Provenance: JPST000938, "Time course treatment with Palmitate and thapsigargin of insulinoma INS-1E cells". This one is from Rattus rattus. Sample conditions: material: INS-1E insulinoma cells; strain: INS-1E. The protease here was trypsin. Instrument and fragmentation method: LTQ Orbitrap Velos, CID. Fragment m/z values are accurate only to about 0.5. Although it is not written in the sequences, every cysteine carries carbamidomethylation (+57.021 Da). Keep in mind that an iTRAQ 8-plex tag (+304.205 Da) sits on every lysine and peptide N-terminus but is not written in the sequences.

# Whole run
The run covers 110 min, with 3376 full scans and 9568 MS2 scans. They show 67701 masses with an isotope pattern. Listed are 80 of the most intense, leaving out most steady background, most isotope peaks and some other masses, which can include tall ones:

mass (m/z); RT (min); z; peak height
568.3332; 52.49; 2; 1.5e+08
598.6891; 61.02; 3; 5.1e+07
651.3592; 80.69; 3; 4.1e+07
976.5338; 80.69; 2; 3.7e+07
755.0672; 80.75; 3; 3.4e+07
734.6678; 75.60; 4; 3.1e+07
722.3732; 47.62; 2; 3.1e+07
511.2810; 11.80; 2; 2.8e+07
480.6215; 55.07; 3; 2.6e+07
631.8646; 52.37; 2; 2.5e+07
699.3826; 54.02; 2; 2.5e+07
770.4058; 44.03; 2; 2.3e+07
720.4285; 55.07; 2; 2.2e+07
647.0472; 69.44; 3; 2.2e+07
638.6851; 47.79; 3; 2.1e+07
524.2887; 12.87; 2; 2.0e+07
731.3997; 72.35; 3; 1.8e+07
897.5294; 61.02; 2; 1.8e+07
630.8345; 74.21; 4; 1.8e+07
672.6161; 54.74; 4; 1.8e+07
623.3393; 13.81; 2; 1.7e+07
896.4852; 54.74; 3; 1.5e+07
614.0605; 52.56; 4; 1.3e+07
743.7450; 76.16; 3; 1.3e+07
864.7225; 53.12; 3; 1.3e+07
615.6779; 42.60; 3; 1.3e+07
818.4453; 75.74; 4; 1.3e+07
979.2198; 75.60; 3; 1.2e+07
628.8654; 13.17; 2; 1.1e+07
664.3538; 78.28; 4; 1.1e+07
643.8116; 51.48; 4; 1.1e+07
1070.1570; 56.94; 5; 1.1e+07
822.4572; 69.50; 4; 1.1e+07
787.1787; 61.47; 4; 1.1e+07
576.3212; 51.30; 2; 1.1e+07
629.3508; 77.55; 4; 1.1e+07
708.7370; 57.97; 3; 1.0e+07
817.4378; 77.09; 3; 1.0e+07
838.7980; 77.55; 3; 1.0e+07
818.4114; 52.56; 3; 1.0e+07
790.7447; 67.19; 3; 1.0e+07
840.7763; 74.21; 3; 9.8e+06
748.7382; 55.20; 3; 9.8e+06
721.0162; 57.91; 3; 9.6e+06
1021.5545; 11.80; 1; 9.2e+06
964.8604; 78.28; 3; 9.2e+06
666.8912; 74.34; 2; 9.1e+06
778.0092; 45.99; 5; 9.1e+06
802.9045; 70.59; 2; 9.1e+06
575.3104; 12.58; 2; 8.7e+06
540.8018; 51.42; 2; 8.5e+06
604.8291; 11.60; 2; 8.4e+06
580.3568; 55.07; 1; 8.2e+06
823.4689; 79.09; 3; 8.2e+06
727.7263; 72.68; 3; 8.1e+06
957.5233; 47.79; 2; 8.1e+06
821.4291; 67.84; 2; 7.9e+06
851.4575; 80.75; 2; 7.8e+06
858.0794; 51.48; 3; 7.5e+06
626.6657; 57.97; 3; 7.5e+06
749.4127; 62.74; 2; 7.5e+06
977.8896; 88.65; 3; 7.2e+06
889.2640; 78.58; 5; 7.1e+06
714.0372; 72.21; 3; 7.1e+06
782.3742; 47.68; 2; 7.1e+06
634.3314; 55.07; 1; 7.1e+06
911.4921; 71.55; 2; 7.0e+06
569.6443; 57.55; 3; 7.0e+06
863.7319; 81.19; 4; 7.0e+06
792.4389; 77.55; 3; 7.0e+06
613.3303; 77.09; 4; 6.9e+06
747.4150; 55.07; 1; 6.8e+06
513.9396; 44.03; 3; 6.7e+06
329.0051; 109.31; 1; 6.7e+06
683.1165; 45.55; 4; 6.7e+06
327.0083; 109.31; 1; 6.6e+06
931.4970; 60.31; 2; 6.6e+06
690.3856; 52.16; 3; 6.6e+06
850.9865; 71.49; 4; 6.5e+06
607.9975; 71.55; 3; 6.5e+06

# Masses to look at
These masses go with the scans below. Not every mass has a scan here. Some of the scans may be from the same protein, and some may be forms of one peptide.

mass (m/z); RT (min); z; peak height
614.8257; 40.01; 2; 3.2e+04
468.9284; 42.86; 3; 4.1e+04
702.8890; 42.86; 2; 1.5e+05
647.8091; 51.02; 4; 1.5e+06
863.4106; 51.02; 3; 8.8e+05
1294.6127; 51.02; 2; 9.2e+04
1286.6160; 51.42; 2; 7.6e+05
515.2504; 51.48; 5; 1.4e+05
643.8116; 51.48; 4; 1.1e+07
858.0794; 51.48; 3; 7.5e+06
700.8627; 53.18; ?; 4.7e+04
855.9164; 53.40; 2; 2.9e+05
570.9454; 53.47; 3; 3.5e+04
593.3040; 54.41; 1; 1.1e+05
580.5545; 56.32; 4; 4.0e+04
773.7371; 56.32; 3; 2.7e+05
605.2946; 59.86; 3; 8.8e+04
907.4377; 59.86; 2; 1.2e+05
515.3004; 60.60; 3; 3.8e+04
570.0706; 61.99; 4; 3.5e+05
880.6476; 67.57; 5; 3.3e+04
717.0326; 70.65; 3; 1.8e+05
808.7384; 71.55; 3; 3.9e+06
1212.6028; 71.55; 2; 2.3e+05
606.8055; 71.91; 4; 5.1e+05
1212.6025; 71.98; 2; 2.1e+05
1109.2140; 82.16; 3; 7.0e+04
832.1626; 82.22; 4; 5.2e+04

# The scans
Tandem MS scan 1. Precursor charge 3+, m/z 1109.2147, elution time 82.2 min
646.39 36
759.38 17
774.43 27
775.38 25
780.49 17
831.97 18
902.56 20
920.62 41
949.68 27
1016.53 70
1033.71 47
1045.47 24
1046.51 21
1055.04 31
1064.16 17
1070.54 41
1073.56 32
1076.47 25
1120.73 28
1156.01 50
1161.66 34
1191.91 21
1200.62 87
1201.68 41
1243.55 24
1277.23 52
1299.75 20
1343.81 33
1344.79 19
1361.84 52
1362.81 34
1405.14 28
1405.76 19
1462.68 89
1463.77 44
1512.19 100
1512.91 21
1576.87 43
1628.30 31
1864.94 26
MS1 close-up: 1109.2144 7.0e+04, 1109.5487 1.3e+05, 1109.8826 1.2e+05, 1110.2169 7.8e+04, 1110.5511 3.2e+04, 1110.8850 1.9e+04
Match: SYFAFLQTVTGSGM[+15.9949]SEVIANQGAENVER
Match confidence: highly likely, 90%
Identified fragments:
646.39: y5
774.43: y7
831.97: y15^2
902.56: y8 or b5-H2O
920.62: b5
949.68: b15^2
1016.53: y9
1033.71: b6
1070.54: y10-NH3
1156.01: b19^2
1161.66: b7
1200.62: y11
1201.68: y11 isotope
1299.75: y12
1343.81: b9-H2O
1361.84: b9
1362.81: b9 isotope
1405.14: b24^2
1512.19: b26^2

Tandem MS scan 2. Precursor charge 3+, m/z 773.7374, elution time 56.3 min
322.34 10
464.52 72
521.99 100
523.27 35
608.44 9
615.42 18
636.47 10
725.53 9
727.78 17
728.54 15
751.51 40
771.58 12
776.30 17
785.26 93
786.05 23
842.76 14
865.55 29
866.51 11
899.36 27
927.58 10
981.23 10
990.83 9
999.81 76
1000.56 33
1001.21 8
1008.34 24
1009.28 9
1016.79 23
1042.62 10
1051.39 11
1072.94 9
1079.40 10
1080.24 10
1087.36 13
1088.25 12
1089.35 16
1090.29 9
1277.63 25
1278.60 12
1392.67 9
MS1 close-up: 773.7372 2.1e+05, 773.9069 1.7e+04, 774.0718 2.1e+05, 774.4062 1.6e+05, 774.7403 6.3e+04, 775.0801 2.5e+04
Match: W[+31.9898]IDNPTVDDRGVGQAAIR
Match confidence: highly likely, 90%
Identified fragments:
464.52: y9^2
521.99: y10^2
523.27: b1
608.44: a2
615.42: y6
636.47: b2
727.78: y14^2
751.51: b3
771.58: y8
785.26: y15^2
842.76: y16^2
865.55: b4
866.51: b4 isotope
899.36: y17^2
927.58: y9
981.23: b15^2
1016.79: b16^2
1042.62: y10
1072.94: b17^2
1277.63: b8
1278.60: b8 isotope
1392.67: b9

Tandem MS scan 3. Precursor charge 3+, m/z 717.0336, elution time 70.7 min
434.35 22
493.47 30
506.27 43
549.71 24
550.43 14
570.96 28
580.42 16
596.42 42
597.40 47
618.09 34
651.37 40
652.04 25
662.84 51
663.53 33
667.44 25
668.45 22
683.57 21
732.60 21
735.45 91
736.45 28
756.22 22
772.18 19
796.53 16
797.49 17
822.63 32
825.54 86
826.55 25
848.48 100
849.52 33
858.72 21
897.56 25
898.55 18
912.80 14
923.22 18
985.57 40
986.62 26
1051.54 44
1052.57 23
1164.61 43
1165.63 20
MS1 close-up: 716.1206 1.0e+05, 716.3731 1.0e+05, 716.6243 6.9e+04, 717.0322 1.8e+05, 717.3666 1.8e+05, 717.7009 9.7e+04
Match: EYVEPELHINDLW[+31.9898]R
Match confidence: highly likely, 85%
Identified fragments:
434.35: b1
493.47: y7^2
506.27: y3
549.71: y8^2
597.40: b2
651.37: b8^2
662.84: y10^2
735.45: y5
736.45: y5 isotope
797.49: a4
822.63: b11^2
825.54: b4
826.55: b4 isotope
848.48: y6
849.52: y6 isotope
858.72: y13^2
985.57: y7
986.62: y7 isotope
1051.54: b6
1052.57: b6 isotope
1164.61: b7
1165.63: b7 isotope

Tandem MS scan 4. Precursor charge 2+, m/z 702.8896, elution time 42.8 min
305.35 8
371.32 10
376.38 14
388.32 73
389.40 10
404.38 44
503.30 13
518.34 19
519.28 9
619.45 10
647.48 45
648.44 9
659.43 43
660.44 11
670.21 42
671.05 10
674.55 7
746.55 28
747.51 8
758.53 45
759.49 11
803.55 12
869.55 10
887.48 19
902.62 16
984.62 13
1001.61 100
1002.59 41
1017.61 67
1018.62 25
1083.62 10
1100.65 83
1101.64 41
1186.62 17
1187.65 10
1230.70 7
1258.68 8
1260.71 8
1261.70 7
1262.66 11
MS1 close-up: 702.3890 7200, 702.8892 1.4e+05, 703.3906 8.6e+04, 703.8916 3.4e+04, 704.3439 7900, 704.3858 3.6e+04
Match: VNEVGVDVNR
Match confidence: almost certain, 99%
Identified fragments:
371.32: y3-NH3
376.38: a1
388.32: y3
389.40: y3 isotope
404.38: b1
503.30: y4
518.34: b2
619.45: a3
647.48: b3
648.44: b3 isotope
659.43: y6
660.44: y6 isotope
746.55: b4
747.51: b4 isotope
758.53: y7
759.49: y7 isotope
803.55: b5
869.55: y8-H2O
887.48: y8
902.62: b6
984.62: y9-NH3
1001.61: y9
1002.59: y9 isotope
1017.61: b7
1018.62: b7 isotope
1230.70: b9

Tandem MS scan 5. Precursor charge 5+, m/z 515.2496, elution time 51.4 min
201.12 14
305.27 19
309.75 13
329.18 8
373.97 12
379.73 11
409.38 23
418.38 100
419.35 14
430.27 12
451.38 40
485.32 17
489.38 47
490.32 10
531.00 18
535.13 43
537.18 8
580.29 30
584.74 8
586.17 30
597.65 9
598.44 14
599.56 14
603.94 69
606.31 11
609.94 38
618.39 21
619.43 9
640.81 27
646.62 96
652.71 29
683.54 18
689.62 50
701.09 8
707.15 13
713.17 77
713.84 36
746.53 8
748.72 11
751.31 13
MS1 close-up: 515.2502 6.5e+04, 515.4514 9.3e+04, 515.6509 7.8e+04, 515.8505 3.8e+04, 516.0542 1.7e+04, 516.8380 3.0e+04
Match: LAEQAERYDDM[+15.9949]ATCM[+15.9949]K
Match confidence: almost certain, 99%
Identified fragments:
379.73: y3^2
418.38: b1
419.35: b1 isotope
430.27: y4^2
451.38: y1
489.38: b2
490.32: b2 isotope
598.44: y2
609.94: y12^3
618.39: b3
619.43: b3 isotope
746.53: b4
748.72: b10^2

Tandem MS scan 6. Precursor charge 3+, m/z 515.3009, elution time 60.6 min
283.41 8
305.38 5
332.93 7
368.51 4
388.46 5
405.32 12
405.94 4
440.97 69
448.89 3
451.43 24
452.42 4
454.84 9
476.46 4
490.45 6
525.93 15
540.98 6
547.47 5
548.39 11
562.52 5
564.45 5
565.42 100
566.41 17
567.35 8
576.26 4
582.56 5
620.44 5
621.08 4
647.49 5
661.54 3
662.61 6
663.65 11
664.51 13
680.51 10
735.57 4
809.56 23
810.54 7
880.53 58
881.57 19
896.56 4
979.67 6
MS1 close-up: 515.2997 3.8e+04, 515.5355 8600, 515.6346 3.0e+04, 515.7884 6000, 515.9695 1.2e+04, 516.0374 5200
Match: DFLEAVNK
Match confidence: almost certain, 99%
Identified fragments:
283.41: y2^2
332.93: y3^2
368.51: y4^2
405.32: b4^2
440.97: b5^2
451.43: y1
452.42: y1 isotope
490.45: b6^2
548.39: y2-NH3
565.42: y2
566.41: y2 isotope
647.49: y3-NH3
664.51: y3
680.51: b3
735.57: y4
809.56: b4
810.54: b4 isotope
880.53: b5
881.57: b5 isotope
979.67: b6

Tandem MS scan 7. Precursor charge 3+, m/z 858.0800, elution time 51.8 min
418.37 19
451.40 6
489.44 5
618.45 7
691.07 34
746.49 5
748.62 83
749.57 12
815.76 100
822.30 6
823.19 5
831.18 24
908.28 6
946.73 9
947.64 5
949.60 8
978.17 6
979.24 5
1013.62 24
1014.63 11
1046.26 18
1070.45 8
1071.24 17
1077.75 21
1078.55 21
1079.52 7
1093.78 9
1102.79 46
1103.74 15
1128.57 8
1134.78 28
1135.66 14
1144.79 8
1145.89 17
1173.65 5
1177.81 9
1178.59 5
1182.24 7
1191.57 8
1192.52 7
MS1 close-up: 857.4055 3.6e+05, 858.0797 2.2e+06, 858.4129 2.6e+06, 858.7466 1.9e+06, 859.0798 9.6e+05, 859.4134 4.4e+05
Same neutral mass as scan 5, at another charge and at about the same time. Recurring here: scan 5's b1, b2, b3, b4, b10^2 and y1.
Match: LAEQAERYDDM[+15.9949]ATCM[+15.9949]K
Match confidence: almost certain, 99%
Identified fragments:
418.37: b1
451.40: y1
489.44: b2
618.45: b3
691.07: b9^2
746.49: b4
748.62: b10^2
822.30: b11^2
908.28: b13^2
946.73: b6
947.64: b6 isotope
978.17: y13^2
1077.75: y6
1102.79: b7
1103.74: b7 isotope

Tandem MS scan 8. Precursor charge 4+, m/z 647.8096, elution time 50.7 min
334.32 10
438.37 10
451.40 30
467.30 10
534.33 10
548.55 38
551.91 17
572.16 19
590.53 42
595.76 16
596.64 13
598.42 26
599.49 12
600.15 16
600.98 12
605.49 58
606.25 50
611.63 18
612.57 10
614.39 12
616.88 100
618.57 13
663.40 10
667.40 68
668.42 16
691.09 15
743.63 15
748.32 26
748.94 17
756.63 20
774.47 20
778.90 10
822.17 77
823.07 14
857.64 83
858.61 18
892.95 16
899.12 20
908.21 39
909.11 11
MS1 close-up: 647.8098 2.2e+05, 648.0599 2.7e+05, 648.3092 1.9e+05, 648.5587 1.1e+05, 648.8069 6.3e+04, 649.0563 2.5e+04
Against scan 7, this peptide measures about 15.99 Da heavier. The peaks in common include scan 7's b3, b9^2, b10^2, b13^2 and y1.
Match: LAEQAERYDDM[+15.9949]ATCM[+31.9898]K
Match confidence: highly likely, 90%
Identified fragments:
438.37: y4^2
451.40: y1
548.55: y10^3
551.91: b7^2
590.53: a3
614.39: y2
618.57: b3
691.09: b9^2
748.32: b10^2
774.47: y3
822.17: b11^2 or y10^2
857.64: b12^2
899.12: b13-H2O^2
908.21: b13^2

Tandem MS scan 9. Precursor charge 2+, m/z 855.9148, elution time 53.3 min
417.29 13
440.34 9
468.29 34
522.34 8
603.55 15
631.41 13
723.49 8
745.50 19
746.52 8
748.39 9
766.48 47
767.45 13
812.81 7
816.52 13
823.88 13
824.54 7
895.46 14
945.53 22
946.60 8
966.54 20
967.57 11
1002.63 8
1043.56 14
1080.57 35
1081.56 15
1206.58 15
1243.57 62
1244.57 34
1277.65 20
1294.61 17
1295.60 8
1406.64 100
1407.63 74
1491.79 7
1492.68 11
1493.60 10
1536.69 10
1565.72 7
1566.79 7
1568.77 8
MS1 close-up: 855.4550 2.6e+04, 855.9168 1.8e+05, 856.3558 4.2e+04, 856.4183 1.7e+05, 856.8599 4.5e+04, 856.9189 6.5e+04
Match: YYNAEGYELER
Match confidence: almost certain, 99%
Identified fragments:
417.29: y3
440.34: a1
468.29: b1
631.41: b2
745.50: b3
746.52: b3 isotope
748.39: y6-H2O
766.48: y6
767.45: y6 isotope
816.52: b4
895.46: y7
945.53: b5
946.60: b5 isotope
966.54: y8
967.57: y8 isotope
1002.63: b6
1080.57: y9
1081.56: y9 isotope
1243.57: y10
1244.57: y10 isotope
1277.65: b8-NH3
1294.61: b8
1295.60: b8 isotope
1536.69: b10

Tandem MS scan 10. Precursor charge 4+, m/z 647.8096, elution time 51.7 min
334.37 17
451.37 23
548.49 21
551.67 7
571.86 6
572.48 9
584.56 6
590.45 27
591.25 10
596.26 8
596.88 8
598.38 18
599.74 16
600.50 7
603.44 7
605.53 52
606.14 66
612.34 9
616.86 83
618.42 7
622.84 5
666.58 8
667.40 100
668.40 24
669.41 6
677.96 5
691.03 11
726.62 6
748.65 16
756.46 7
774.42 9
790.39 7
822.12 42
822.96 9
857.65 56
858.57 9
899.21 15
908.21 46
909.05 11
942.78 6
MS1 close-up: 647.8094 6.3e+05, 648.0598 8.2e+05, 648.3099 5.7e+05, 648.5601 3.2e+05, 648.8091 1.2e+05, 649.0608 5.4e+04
The same precursor as scan 8. Shared peaks include scan 8's b3, b9^2, b10^2, b12^2, b13^2, y1, y3 and y10^3.
Match: LAEQAERYDDM[+15.9949]ATCM[+31.9898]K
Match confidence: highly likely, 90%
Identified fragments:
451.37: y1
548.49: y10^3
590.45: a3
596.26: y2-H2O
618.42: b3
691.03: b9^2
748.65: b10^2
756.46: y3-H2O
774.42: y3
822.12: b11^2 or y10^2
857.65: b12^2
899.21: b13-H2O^2
908.21: b13^2

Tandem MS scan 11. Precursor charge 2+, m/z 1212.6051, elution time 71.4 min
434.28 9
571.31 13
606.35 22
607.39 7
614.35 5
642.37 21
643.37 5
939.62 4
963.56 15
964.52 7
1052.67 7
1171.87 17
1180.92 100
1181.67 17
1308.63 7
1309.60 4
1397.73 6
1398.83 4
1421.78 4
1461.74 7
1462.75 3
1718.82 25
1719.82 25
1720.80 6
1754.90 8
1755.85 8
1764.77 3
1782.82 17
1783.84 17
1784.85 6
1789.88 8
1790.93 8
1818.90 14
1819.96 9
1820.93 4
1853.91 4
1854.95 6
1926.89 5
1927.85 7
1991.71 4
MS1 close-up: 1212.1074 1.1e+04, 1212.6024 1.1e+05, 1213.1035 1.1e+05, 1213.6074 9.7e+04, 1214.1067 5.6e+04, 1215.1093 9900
Match: EHAPSIIFM[+15.9949]DEIDSIGSSR
Match confidence: highly likely, 90%
Identified fragments:
434.28: b1
571.31: b2
606.35: y6
607.39: y6 isotope
614.35: a3
642.37: b3
643.37: b3 isotope
939.62: b6
963.56: y9
964.52: y9 isotope
1052.67: b7
1181.67: b8-H2O
1461.74: b10
1462.75: b10 isotope
1764.77: y16-H2O
1782.82: y16
1783.84: y16 isotope
1818.90: b13
1819.96: b13 isotope
1853.91: y17

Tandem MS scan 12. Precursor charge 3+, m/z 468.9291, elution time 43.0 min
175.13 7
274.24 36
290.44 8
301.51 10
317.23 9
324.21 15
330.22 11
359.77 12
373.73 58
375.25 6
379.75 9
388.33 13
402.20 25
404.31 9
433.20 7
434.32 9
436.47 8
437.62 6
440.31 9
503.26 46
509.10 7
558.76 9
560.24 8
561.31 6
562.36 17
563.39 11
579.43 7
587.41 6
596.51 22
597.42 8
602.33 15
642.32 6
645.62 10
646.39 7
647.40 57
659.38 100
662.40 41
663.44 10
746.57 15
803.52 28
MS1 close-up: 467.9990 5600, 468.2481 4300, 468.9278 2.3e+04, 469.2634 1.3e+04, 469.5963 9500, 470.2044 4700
The same neutral mass as scan 4, in a different charge state and at about the same time. The peaks in common include that scan's b1, b3, b4, b5, y3, y4 and y6.
Match: VNEVGVDVNR
Match confidence: almost certain, 99%
Identified fragments:
175.13: y1
330.22: y6^2
373.73: b4^2
379.75: y7^2
388.33: y3
402.20: b5^2
404.31: b1
503.26: y4
558.76: b8^2
602.33: y5
642.32: y6-NH3
647.40: b3
659.38: y6
746.57: b4
803.52: b5

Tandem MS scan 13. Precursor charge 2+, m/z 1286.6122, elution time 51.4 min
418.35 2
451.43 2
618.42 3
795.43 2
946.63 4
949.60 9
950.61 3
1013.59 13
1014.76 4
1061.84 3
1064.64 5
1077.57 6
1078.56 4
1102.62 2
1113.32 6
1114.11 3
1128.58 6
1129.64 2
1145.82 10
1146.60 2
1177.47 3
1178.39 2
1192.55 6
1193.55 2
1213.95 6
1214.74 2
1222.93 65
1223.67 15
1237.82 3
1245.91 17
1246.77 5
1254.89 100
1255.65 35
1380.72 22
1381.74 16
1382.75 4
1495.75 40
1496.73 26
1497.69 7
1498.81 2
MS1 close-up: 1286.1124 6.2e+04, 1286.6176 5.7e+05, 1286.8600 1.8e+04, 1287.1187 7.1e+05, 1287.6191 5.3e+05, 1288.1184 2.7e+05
Same neutral mass as scan 5, at another charge and at about the same time. The peaks in common include that scan's b1, b3 and y1.
Match: LAEQAERYDDM[+15.9949]ATCM[+15.9949]K
Match confidence: highly likely, 90%
Identified fragments:
418.35: b1
451.43: y1
618.42: b3
946.63: b6
1077.57: y6
1078.56: y6 isotope
1102.62: b7
1192.55: y7
1193.55: y7 isotope
1380.72: b9
1381.74: b9 isotope
1495.75: b10
1496.73: b10 isotope

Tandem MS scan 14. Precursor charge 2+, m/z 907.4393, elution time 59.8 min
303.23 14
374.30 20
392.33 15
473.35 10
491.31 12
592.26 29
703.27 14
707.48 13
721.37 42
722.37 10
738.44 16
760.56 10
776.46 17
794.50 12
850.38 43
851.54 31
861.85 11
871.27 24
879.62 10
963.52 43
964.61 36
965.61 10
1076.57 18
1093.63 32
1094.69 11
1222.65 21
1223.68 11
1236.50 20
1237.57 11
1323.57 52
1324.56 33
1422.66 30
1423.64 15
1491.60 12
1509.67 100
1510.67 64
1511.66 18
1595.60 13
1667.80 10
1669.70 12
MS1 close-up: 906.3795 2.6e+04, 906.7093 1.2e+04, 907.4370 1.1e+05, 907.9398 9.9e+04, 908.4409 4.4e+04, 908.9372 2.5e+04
Match: SVSCILEECEQR
Match confidence: almost certain, 99%
Identified fragments:
303.23: y2
392.33: b1
473.35: b2-H2O
491.31: b2
592.26: y4
721.37: y5
722.37: y5 isotope
738.44: b4
850.38: y6
963.52: y7
1076.57: y8
1093.63: b7
1094.69: b7 isotope
1222.65: b8
1223.68: b8 isotope
1236.50: y9
1237.57: y9 isotope
1323.57: y10
1324.56: y10 isotope
1422.66: y11
1423.64: y11 isotope

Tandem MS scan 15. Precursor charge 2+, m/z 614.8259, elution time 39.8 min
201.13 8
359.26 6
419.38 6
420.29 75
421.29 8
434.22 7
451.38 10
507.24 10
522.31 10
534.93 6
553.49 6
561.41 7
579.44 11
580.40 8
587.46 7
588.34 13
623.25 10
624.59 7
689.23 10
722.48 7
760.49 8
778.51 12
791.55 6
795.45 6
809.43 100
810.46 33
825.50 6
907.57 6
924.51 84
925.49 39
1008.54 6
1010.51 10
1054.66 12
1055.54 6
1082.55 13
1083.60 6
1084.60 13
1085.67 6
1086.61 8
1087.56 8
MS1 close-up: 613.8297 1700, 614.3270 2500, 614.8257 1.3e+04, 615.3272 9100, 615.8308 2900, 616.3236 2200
Match: DSVTAFER
Match confidence: almost certain, 99%
Identified fragments:
420.29: b1
421.29: b1 isotope
434.22: y3-NH3
451.38: y3
507.24: b2
522.31: y4
588.34: b3-H2O
623.25: y5
689.23: b4-H2O
722.48: y6
760.49: b5-H2O
778.51: b5
791.55: y7-H2O
809.43: y7
810.46: y7 isotope
907.57: b6-H2O
1054.66: b7
1055.54: b7 isotope

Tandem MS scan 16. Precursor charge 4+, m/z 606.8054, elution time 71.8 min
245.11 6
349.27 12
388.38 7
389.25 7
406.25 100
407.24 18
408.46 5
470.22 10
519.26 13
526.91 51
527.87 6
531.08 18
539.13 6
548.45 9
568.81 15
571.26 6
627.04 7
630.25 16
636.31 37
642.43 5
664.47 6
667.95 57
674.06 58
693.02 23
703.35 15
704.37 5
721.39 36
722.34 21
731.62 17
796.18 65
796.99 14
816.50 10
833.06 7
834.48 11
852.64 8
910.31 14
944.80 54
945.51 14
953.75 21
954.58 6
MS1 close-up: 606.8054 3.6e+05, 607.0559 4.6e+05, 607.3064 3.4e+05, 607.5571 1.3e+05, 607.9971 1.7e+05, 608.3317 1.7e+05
Match: EHAPSIIFM[+15.9949]DEIDSIGSSR
Match confidence: almost certain, 99%
Identified fragments:
245.11: y2-NH3
349.27: y3
388.38: y4-H2O
406.25: y4
407.24: y4 isotope
470.22: b6^2
519.26: y5
526.91: b7^2
571.26: b2
642.43: b3
664.47: y18^3
674.06: b9^2
703.35: y7-H2O
721.39: y7
722.34: y7 isotope
731.62: b10^2
796.18: b11^2
816.50: y8-H2O
834.48: y8
852.64: b12^2
910.31: b13^2
945.51: y9-H2O
953.75: b14^2

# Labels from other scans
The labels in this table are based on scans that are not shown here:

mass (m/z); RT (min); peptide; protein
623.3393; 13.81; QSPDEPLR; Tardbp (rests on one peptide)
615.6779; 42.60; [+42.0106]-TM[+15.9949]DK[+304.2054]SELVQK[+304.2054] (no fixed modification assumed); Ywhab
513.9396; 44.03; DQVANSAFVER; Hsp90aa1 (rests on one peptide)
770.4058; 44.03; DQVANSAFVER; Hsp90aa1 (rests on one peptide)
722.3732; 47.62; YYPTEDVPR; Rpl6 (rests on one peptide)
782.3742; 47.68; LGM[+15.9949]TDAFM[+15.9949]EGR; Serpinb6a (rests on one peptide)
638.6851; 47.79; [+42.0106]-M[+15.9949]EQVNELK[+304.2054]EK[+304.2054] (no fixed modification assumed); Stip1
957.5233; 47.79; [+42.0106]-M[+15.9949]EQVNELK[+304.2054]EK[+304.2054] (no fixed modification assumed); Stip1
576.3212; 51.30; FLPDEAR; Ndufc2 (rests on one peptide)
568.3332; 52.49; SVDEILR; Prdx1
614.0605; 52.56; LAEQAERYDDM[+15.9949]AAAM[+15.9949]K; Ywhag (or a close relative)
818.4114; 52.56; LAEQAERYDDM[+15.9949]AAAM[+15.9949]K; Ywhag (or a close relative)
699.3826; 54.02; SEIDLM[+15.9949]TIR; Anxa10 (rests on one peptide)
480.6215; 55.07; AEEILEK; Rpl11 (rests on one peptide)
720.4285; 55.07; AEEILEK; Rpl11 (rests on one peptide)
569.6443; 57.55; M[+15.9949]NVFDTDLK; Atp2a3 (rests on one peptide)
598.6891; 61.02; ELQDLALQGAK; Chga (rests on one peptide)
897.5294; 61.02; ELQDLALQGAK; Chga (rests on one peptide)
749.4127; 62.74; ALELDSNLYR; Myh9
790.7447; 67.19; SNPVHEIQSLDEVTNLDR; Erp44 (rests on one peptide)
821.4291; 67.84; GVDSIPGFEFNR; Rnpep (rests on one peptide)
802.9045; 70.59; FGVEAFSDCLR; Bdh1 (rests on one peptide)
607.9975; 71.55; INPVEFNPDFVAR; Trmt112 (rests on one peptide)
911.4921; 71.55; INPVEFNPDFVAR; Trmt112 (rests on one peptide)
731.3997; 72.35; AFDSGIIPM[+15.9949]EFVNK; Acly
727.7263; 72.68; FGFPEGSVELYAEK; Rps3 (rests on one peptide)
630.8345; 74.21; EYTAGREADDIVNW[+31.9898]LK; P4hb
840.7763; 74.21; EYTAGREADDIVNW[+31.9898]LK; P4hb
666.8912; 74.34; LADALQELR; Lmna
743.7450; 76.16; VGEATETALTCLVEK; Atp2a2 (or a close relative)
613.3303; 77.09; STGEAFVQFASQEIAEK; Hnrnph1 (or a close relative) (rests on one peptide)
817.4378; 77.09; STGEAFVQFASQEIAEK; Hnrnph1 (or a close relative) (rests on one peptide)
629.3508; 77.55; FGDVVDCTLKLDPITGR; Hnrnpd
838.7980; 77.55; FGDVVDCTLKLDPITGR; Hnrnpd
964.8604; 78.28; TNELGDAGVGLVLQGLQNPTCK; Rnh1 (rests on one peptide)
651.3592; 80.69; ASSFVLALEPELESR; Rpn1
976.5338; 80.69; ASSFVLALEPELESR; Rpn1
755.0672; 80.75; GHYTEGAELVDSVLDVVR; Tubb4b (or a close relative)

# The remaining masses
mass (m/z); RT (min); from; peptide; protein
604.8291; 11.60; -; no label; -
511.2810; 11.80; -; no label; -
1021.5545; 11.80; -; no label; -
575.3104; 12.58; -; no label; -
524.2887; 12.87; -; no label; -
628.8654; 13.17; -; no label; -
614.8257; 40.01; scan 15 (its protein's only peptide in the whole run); DSVTAFER; Map9 (rests on one peptide)
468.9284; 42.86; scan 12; VNEVGVDVNR; Supt6h
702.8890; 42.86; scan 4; VNEVGVDVNR; Supt6h
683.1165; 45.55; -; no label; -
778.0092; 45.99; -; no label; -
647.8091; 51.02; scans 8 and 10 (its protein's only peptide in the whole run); LAEQAERYDDM[+15.9949]ATCM[+31.9898]K; Ywhaq (rests on one peptide)
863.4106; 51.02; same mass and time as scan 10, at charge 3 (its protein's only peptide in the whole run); LAEQAERYDDM[+15.9949]ATCM[+31.9898]K; Ywhaq (rests on one peptide)
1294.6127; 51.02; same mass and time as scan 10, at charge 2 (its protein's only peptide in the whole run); LAEQAERYDDM[+15.9949]ATCM[+31.9898]K; Ywhaq (rests on one peptide)
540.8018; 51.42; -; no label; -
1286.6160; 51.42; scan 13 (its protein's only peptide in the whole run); LAEQAERYDDM[+15.9949]ATCM[+15.9949]K; Ywhaq (rests on one peptide)
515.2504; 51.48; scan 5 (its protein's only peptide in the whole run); LAEQAERYDDM[+15.9949]ATCM[+15.9949]K; Ywhaq (rests on one peptide)
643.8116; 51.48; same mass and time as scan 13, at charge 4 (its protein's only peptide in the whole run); LAEQAERYDDM[+15.9949]ATCM[+15.9949]K; Ywhaq (rests on one peptide)
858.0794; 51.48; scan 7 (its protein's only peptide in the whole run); LAEQAERYDDM[+15.9949]ATCM[+15.9949]K; Ywhaq (rests on one peptide)
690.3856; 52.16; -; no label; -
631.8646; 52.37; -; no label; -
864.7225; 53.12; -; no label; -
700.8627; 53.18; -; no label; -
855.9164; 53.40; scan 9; YYNAEGYELER; Abcb6
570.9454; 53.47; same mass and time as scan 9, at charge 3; YYNAEGYELER; Abcb6
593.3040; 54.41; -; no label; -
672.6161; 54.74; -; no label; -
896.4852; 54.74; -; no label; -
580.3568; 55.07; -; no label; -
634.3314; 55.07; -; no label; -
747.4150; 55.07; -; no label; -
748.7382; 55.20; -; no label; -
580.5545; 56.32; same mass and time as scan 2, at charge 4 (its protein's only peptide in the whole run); W[+31.9898]IDNPTVDDRGVGQAAIR; Vcl (rests on one peptide)
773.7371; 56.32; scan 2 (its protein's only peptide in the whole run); W[+31.9898]IDNPTVDDRGVGQAAIR; Vcl (rests on one peptide)
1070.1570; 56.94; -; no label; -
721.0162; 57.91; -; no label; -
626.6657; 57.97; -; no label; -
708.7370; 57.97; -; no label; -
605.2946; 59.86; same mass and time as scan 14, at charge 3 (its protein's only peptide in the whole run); SVSCILEECEQR; Parp14 (rests on one peptide)
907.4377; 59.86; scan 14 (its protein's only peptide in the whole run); SVSCILEECEQR; Parp14 (rests on one peptide)
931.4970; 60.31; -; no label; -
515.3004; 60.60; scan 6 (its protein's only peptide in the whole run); DFLEAVNK; Psmc2 (rests on one peptide)
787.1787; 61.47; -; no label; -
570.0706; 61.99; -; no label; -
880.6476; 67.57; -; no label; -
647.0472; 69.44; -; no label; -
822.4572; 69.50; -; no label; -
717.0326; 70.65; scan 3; EYVEPELHINDLW[+31.9898]R; Supt6h
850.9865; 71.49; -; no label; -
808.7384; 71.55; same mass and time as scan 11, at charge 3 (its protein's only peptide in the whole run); EHAPSIIFM[+15.9949]DEIDSIGSSR; Psmc5 (rests on one peptide)
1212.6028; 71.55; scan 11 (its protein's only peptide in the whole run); EHAPSIIFM[+15.9949]DEIDSIGSSR; Psmc5 (rests on one peptide)
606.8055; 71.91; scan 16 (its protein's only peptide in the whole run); EHAPSIIFM[+15.9949]DEIDSIGSSR; Psmc5 (rests on one peptide)
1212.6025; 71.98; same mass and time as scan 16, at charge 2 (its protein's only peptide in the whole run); EHAPSIIFM[+15.9949]DEIDSIGSSR; Psmc5 (rests on one peptide)
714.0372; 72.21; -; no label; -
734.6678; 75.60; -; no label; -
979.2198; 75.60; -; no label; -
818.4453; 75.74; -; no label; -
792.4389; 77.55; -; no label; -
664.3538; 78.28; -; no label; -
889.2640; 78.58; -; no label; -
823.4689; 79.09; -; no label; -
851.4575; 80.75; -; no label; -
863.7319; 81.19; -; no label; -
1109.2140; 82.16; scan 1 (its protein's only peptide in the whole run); SYFAFLQTVTGSGM[+15.9949]SEVIANQGAENVER; Xpot (rests on one peptide)
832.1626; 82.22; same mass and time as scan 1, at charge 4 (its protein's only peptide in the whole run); SYFAFLQTVTGSGM[+15.9949]SEVIANQGAENVER; Xpot (rests on one peptide)
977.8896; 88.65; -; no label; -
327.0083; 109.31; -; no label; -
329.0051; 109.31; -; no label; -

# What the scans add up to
- Scans 3, 4 and 12: 2 peptides of SPT6 homolog, histone chaperone and transcription elongation factor (Supt6h, F1LR36, Rattus norvegicus). These scans cover residues 382-395 and 966-975 of its 1726 residues.